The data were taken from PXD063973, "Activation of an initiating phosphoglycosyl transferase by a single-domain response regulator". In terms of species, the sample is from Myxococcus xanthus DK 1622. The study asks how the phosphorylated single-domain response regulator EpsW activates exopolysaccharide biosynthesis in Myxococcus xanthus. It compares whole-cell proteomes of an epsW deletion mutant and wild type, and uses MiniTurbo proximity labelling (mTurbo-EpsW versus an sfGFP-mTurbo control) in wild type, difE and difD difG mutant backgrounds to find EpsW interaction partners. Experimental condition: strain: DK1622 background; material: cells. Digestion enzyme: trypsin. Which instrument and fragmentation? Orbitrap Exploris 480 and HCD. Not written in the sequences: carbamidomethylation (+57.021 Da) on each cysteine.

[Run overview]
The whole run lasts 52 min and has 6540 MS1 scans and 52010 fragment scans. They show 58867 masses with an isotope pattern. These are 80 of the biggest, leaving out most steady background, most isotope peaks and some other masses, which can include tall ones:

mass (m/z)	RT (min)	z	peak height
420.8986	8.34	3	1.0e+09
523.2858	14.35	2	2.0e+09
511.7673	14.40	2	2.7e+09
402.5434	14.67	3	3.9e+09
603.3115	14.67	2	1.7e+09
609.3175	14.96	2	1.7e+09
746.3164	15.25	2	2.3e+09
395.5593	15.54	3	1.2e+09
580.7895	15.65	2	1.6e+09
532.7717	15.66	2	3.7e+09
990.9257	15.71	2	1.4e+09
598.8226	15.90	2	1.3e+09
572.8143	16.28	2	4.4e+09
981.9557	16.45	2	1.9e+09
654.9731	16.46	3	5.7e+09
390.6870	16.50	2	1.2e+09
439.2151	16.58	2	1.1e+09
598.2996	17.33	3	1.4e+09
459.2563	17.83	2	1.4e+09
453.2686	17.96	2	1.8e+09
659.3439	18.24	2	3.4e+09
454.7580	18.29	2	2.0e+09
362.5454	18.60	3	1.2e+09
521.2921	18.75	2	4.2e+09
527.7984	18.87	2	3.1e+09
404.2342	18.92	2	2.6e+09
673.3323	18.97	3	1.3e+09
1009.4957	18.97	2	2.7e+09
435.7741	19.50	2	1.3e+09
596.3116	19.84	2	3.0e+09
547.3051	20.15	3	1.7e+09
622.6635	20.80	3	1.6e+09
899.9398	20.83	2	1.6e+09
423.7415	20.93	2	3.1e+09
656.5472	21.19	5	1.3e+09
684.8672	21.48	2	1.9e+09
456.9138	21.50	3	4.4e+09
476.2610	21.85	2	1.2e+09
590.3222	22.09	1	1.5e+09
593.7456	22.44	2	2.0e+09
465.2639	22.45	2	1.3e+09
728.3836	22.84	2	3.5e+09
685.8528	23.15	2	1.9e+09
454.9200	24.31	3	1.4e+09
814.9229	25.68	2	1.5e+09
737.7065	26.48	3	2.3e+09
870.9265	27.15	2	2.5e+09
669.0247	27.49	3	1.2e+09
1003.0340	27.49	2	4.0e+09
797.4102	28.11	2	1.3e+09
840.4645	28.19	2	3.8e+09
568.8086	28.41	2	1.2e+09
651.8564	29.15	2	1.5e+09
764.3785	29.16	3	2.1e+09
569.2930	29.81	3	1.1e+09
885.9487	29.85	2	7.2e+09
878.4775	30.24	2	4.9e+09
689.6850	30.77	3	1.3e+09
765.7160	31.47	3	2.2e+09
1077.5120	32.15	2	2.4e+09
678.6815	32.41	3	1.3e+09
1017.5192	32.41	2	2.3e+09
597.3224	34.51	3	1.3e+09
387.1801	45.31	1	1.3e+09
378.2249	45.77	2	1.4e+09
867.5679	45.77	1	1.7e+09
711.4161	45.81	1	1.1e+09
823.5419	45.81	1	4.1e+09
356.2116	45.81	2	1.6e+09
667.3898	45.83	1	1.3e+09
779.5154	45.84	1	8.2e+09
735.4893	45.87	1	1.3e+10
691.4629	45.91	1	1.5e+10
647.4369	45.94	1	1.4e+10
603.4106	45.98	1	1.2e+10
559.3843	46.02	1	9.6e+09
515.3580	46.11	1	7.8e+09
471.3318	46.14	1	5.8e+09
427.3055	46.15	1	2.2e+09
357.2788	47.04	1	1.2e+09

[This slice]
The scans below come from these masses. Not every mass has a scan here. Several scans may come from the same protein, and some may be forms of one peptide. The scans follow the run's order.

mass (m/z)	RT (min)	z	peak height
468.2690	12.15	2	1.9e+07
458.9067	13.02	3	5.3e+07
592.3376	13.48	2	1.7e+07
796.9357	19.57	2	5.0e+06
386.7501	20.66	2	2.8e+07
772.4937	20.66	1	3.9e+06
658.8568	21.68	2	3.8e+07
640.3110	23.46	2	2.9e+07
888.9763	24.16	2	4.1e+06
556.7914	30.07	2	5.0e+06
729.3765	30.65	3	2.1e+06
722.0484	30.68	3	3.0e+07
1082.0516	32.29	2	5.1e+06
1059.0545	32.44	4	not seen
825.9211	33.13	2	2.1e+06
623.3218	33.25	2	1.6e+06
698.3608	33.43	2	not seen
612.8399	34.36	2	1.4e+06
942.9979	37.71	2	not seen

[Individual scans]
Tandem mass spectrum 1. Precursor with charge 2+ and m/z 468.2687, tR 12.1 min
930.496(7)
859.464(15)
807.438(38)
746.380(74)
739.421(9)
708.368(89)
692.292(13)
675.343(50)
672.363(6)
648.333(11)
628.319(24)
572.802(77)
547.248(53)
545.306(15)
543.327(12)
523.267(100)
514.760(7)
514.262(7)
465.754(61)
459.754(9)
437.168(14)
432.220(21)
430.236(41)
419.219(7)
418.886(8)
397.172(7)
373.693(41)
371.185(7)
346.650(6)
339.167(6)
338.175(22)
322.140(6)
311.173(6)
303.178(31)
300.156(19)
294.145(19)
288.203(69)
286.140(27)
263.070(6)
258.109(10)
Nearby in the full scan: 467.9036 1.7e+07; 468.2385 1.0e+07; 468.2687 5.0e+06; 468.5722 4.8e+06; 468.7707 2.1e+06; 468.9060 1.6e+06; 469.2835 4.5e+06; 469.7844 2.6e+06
Putative peptide: KVYAADLR
Confidence: 99%
Could also be: none in contention
Source protein: OB-fold nucleic acid binding domain protein (MXAN_2808, Q1D8J8)
Fragment ions:
288.20 y_2
545.31 y_5
708.37 y_6
807.44 y_7
648.33 b_6
459.75 precursor-17^2
300.16 int ADL
Likely also present: EQVDALAKDEQR, charge 3, m/z 467.90; its peaks: b_2 258.11, y_2 303.18, y_3 432.22, y_4 547.25, y_5 675.34, y_6 746.38, y_7 859.46, y_8 930.50

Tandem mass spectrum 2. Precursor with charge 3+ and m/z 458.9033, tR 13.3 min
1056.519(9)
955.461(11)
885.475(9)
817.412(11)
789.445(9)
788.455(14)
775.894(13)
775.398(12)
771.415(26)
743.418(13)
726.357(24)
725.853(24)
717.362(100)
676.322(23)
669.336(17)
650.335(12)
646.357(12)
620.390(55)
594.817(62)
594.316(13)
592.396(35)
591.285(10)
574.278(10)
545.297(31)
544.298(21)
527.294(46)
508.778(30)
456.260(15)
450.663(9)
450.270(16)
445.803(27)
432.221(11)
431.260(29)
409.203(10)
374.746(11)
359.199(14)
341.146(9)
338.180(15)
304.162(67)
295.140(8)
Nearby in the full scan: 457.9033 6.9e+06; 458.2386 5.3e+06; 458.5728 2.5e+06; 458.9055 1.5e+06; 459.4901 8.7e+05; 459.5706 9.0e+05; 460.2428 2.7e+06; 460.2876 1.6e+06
Putative peptide: EGTAVLETADGRR
Confidence: 85%
Could also be: none in contention
Source protein: Lipoprotein (MXAN_1561, Q1DC10)
Fragment ions:
338.18 y_6^2
508.78 y_9^2
544.30 y_10^2
594.82 y_11^2
341.15 b_4-18

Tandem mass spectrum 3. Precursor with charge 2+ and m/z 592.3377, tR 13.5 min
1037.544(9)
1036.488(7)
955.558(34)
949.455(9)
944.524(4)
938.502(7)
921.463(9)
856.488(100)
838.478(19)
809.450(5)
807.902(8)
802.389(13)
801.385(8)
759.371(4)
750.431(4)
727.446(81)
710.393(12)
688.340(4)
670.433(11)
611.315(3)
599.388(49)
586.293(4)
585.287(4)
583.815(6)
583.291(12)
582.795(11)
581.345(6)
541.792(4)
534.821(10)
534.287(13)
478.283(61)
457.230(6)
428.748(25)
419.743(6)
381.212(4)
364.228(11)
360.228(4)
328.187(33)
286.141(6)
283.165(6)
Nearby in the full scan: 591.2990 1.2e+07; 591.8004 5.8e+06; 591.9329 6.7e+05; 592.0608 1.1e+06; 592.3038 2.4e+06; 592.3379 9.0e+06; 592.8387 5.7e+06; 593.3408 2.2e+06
Putative peptide: DLVEGAPK(+14.02)NVK
Confidence: 85%
Could also be: none in contention
Source protein: Large ribosomal subunit protein bL12 (rplL, Q1D7U4)
Fragment ions:
360.23 y_3
599.39 y_5
727.45 y_7
364.23 y_7^2
856.49 y_8
428.75 y_8^2
955.56 y_9
478.28 y_9^2
534.82 y_10^2
328.19 b_3
457.23 b_4
585.29 b_6
938.50 b_9
838.48 y_8-18
419.74 y_8-18^2
921.46 b_9-17
286.14 int VEG

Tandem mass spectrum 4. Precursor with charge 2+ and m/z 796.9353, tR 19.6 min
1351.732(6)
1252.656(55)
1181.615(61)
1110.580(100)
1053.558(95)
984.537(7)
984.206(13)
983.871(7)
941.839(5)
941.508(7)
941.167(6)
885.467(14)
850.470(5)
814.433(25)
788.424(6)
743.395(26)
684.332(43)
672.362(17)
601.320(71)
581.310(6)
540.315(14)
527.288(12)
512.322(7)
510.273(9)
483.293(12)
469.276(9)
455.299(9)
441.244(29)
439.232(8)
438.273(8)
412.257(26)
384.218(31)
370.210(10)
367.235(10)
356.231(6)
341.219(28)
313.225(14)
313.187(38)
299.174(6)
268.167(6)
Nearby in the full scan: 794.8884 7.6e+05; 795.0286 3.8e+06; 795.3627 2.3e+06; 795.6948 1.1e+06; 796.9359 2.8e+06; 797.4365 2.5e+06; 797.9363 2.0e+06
Putative peptide: AVAVAAGPAAAAAPVEEK
Confidence: 99%
Could also be: none in contention
Source protein: Large ribosomal subunit protein bL12 (rplL, Q1D7U4)
Fragment ions:
601.32 y_5
672.36 y_6
743.40 y_7
814.43 y_8
885.47 y_9
1053.56 y_11
527.29 y_11^2
1110.58 y_12
1181.62 y_13
1252.66 y_14
1351.73 y_15
341.22 b_4
412.26 b_5
483.29 b_6
540.32 b_7
313.23 a_4
455.30 a_6
512.32 a_7
788.42 precursor-17^2
268.17 int APV
299.17 int VAAG
313.19 int AVAA

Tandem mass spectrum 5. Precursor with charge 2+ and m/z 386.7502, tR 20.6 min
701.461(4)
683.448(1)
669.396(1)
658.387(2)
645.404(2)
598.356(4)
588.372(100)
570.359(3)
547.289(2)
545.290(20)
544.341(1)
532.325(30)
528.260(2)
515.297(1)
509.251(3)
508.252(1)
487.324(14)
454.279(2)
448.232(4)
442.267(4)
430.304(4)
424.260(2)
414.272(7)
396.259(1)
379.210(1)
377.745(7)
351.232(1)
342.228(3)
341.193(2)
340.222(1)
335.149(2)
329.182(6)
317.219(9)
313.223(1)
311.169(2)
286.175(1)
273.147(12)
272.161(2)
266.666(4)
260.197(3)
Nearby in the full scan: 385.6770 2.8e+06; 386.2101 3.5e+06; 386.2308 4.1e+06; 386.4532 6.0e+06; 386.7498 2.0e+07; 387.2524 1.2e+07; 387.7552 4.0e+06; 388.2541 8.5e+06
Putative peptide: AITGLGLK
Confidence: 99%
Could also be: none in contention
Source protein: Large ribosomal subunit protein bL12 (rplL, Q1D7U4)
Fragment ions:
260.20 y_2
317.22 y_3
430.30 y_4
487.32 y_5
588.37 y_6
701.46 y_7
351.23 y_7^2
286.18 b_3
570.36 y_6-18
683.45 y_7-18
342.23 y_7-18^2
377.75 precursor-18^2
272.16 int ITG
329.18 int TGLG

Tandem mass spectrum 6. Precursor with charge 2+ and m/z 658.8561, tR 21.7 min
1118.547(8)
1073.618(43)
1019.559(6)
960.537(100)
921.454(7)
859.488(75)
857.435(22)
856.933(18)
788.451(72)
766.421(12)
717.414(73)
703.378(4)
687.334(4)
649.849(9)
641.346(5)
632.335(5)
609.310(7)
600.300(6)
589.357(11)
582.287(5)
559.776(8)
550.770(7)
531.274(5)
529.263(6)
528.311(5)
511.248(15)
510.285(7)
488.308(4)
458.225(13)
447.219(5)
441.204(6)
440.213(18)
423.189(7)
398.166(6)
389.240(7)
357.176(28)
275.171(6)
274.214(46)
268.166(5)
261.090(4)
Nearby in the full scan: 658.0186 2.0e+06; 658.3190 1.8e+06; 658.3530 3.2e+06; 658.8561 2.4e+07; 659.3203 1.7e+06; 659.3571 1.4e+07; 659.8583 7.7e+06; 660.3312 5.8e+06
Putative peptide: no peptide assigned

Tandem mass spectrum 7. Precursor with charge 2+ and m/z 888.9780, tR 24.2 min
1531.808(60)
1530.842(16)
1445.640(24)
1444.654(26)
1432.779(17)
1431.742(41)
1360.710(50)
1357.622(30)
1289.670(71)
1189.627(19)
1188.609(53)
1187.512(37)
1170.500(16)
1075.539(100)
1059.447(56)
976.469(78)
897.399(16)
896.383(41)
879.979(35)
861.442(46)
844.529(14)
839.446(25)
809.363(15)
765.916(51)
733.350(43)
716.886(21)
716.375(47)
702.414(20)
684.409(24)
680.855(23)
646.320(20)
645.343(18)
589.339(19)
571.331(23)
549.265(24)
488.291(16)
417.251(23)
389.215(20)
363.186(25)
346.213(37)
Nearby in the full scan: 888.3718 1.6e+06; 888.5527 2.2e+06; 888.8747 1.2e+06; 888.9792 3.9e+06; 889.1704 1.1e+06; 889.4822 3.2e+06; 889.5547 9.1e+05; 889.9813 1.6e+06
Putative peptide: VFVAATLVDKSGEVDAR
Confidence: 99%
Could also be: none in contention
Source protein: OB-fold nucleic acid binding domain protein (MXAN_2808, Q1D8J8)
Fragment ions:
646.32 y_6
733.35 y_7
861.44 y_8
976.47 y_9
1075.54 y_10
1188.61 y_11
1289.67 y_12
645.34 y_12^2
1360.71 y_13
680.86 y_13^2
1431.74 y_14
716.38 y_14^2
1530.84 y_15
765.92 y_15^2
839.45 y_16^2
346.21 b_3
417.25 b_4
488.29 b_5
589.34 b_6
702.41 b_7
1531.81 b_15
571.33 b_6-18
684.41 b_7-18
879.98 precursor-18^2

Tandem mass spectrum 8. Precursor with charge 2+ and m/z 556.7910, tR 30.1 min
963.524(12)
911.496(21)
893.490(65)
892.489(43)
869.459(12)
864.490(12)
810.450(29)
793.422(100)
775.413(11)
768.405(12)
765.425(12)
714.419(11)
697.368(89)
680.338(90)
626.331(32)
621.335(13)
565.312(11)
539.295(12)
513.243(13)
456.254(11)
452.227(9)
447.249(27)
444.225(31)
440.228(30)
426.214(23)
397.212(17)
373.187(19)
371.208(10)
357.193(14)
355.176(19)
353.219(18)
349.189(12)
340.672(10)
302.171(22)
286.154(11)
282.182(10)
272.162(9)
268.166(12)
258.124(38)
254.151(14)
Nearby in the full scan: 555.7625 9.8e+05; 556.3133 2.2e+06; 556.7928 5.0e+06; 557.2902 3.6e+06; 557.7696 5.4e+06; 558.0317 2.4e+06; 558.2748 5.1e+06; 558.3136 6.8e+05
Putative peptide: not identified

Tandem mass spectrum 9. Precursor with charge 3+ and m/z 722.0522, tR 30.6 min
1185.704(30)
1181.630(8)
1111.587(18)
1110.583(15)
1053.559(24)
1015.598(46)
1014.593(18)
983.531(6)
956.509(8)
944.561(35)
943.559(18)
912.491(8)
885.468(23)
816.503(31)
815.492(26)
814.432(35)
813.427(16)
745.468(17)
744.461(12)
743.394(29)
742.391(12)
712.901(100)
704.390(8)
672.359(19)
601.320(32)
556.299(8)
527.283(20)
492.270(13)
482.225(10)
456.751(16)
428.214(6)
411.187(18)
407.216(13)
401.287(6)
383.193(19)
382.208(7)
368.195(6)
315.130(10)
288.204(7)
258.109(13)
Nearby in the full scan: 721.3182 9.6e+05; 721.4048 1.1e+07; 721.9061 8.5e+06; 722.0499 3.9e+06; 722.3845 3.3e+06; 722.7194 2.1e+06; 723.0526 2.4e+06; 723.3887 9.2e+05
Against scan 4, the neutral mass is about 571.28 Da heavier. Recurring here: that scan's y_5, y_6, y_7, y_8, y_9, y_11, y_11^2 and y_12. Moved by the same mass: that scan's b_4 to 912.49 (b_10 here), b_5 to 983.53 (b_11 here), b_7 to 1111.59 (b_13 here).
Putative peptide: WGVSAAAVAVAAGPAAAAAPVEEK
Confidence: 99%
Could also be: none in contention
Source protein: Large ribosomal subunit protein bL12 (rplL, Q1D7U4)
Fragment ions:
601.32 y_5
672.36 y_6
743.39 y_7
814.43 y_8
885.47 y_9
956.51 y_10
1053.56 y_11
527.28 y_11^2
1110.58 y_12
742.39 b_8
813.43 b_9
912.49 b_10
983.53 b_11
1111.59 b_13
382.21 int PAAAA
Likely also present: QEGLAQATEIILR, charge 2, m/z 721.41; its peaks: b_2 258.11, y_2 288.20, b_3 315.13, y_3 401.29, b_4 428.21, y_6 744.46, y_8 943.56, y_9 1014.59

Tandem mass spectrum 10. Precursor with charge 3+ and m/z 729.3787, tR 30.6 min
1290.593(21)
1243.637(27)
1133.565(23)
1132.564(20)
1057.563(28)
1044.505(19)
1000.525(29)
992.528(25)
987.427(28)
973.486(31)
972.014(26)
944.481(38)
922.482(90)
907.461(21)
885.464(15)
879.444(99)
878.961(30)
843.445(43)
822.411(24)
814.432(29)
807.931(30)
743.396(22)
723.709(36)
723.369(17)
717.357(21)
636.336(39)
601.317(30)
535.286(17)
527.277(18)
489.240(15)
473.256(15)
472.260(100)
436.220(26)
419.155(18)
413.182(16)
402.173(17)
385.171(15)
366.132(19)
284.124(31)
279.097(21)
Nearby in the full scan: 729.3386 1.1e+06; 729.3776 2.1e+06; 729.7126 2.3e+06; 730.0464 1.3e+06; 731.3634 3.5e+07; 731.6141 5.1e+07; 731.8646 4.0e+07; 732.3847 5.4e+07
Putative peptide: no confident match

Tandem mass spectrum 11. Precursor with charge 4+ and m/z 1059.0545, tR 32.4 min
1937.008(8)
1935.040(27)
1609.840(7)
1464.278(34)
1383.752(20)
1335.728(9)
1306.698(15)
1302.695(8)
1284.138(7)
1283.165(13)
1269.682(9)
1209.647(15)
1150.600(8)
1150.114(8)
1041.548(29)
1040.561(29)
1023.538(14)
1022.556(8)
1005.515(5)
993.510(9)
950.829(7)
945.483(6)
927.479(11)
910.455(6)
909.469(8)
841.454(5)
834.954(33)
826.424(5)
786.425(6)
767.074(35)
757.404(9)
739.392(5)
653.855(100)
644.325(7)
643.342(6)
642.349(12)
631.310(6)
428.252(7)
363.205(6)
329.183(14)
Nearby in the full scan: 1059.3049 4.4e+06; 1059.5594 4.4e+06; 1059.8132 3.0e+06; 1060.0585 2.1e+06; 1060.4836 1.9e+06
Putative peptide: TQVVVETLERLDPEPLDPKEFEPPPAPPAAEAKPAPETK
Confidence: 90%
Could also be: none in contention
Source protein: OB-fold nucleic acid binding domain protein (MXAN_2808, Q1D8J8)
Fragment ions:
642.35 y_6
1041.55 y_10
1209.65 y_12
1306.70 y_13
653.86 y_13^2
786.43 y_16^2
834.95 y_17^2
1150.11 y_22^2
767.07 y_22^3
950.83 y_27^3
329.18 b_3
428.25 b_4
757.40 b_7
1383.75 b_12
1609.84 b_14
1935.04 b_17
1283.17 b_22^2
1464.28 b_26^2
1023.54 y_10-18
739.39 b_7-18
363.21 int PPPA
631.31 int PKEFE

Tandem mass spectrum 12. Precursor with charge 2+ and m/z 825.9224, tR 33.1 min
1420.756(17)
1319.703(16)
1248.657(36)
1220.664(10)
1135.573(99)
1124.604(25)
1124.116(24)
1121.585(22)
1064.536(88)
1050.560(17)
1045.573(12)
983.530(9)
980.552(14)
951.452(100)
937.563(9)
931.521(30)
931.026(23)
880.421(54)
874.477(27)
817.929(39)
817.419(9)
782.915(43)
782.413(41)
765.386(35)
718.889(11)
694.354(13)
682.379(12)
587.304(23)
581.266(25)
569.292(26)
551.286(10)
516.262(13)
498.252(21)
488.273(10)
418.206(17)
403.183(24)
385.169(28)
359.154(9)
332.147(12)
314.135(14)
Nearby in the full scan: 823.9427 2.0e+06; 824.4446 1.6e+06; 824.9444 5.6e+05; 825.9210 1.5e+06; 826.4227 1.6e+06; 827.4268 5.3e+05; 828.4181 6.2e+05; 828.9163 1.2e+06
Putative peptide: TETALALADALYGGER
Confidence: 99%
Could also be: none in contention
Source protein: ATP-dependent chaperone protein ClpB (clpB, Q1D2Z9)
Fragment ions:
418.21 y_4
581.27 y_5
694.35 y_6
765.39 y_7
880.42 y_8
951.45 y_9
1064.54 y_10
1135.57 y_11
1248.66 y_12
1319.70 y_13
1420.76 y_14
332.15 b_3
403.18 b_4
516.26 b_5
587.30 b_6
314.14 b_3-18
385.17 b_4-18
498.25 b_5-18
569.29 b_6-18
682.38 b_7-18
488.27 a_5
817.42 precursor-17^2

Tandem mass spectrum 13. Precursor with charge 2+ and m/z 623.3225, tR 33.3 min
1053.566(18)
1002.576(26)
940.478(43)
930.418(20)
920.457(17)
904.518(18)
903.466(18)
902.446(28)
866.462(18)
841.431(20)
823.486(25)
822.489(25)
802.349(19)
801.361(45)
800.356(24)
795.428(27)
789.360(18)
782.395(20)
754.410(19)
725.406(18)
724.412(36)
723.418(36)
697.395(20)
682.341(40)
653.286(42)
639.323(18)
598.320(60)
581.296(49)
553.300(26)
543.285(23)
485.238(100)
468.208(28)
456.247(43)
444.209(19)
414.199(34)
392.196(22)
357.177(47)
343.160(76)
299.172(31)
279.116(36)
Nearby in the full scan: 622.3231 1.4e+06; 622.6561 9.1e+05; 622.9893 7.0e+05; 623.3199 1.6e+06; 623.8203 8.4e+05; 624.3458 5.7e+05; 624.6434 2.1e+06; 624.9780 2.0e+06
Putative peptide: ADLNAIVDQLSS
Confidence: 99%
Could also be: none in contention
Source protein: Large ribosomal subunit protein bL12 (rplL, Q1D7U4)
Fragment ions:
414.20 b_4
485.24 b_5
598.32 b_6
697.40 b_7
940.48 b_9
1053.57 b_10
468.21 b_5-17
581.30 b_6-17
299.17 int LNA
343.16 int DLN
357.18 int DQL
444.21 int DQLS
456.25 int IVDQ

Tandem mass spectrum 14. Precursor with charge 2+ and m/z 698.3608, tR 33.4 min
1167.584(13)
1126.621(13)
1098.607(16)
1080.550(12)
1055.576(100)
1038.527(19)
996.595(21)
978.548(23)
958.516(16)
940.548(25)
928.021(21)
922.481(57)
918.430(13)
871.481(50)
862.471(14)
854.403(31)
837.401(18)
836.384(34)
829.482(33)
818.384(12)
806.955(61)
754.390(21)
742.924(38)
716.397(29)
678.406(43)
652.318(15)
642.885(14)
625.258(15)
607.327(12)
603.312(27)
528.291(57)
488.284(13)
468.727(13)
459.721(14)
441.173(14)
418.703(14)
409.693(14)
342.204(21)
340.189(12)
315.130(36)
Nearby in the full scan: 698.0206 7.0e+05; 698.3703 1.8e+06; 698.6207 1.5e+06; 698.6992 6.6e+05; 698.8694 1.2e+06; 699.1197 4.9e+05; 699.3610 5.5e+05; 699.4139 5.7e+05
Putative peptide: TAHNVETTLAPEL
Confidence: 45%
Could also be: none in contention
Source protein: ATP-dependent chaperone protein ClpB (clpB, Q1D2Z9), if the peptide is right
Fragment ions:
652.32 b_6
854.40 b_8
1038.53 b_10
340.19 y_3-18
603.31 y_11-18^2
836.38 b_8-18
418.70 b_8-18^2

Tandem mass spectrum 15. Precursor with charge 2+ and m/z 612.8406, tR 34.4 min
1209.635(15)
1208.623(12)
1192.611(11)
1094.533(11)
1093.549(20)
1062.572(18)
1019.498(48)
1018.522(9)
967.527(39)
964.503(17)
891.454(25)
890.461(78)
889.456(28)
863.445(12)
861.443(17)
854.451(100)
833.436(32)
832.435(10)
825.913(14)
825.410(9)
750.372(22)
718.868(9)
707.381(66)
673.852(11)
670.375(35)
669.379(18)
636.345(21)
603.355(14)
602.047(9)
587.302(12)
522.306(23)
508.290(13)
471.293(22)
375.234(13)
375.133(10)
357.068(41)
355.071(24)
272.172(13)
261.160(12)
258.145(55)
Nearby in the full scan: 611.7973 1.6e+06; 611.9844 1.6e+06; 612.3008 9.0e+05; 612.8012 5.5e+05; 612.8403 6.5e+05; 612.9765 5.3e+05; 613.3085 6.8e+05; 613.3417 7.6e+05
Putative peptide: SGLLFAQFVSR
Confidence: 99%
Could also be: none in contention
Source protein: ATP-dependent chaperone protein ClpB (clpB, Q1D2Z9)
Fragment ions:
508.29 y_4
636.35 y_5
707.38 y_6
854.45 y_7
967.53 y_8
258.15 b_3

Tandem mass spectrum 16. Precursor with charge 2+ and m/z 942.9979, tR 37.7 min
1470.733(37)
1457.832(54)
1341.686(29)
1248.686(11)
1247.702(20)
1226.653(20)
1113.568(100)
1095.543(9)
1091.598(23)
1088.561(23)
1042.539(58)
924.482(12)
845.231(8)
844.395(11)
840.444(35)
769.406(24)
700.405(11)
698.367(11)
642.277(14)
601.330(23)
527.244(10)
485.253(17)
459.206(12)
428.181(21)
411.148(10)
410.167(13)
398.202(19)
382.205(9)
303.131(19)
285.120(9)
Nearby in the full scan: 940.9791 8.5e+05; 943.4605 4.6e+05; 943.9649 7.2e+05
Putative peptide: NPDTPIGVMLFVGPSGVGK
Confidence: 90%
Could also be: none in contention
Source protein: ATP-dependent chaperone protein ClpB (clpB, Q1D2Z9)
Fragment ions:
601.33 y_7
700.41 y_8
1091.60 y_11
1247.70 y_13
1457.83 y_15
428.18 b_4
1341.69 b_13
410.17 b_4-18
411.15 b_4-17

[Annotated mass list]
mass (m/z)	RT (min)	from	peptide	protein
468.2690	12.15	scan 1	KVYAADLR	OB-fold nucleic acid binding domain protein (Q1D8J8)
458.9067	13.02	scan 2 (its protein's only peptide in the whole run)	EGTAVLETADGRR	Lipoprotein (Q1DC10) (rests on one peptide)
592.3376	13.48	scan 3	DLVEGAPK(+14.02)NVK	rplL
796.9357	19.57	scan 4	AVAVAAGPAAAAAPVEEK	rplL
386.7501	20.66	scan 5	AITGLGLK	rplL
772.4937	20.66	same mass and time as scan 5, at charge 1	AITGLGLK	rplL
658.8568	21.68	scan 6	unassigned	-
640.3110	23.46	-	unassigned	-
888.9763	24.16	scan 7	VFVAATLVDKSGEVDAR	OB-fold nucleic acid binding domain protein (Q1D8J8)
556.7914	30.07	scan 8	unassigned	-
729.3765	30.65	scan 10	unassigned	-
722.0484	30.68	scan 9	WGVSAAAVAVAAGPAAAAAPVEEK	rplL
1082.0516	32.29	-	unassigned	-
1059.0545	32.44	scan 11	TQVVVETLERLDPEPLDPKEFEPPPAPPAAEAKPAPETK	OB-fold nucleic acid binding domain protein (Q1D8J8)
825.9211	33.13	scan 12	TETALALADALYGGER	clpB
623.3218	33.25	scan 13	ADLNAIVDQLSS	rplL
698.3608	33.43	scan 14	TAHNVETTLAPEL (only a guess)	clpB, if the peptide is right
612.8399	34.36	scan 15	SGLLFAQFVSR	clpB
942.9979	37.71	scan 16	NPDTPIGVMLFVGPSGVGK	clpB

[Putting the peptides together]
- Scans 1, 7 and 11: 3 peptides of OB-fold nucleic acid binding domain protein (MXAN_2808, Q1D8J8). These scans cover residues 6-13, 37-53 and 84-122 of its 466 residues.
- Scans 3, 4, 5, 9 and 13: 5 peptides of Large ribosomal subunit protein bL12 (rplL, Q1D7U4). These scans cover residues 2-13, 30-53, 76-83 and 87-97 of its 122 residues.
- Scans 12, 15 and 16: 3 peptides of ATP-dependent chaperone protein ClpB (clpB, Q1D2Z9). These scans cover residues 117-127 and 612-646 of its 885 residues. Scan 14 may belong here too.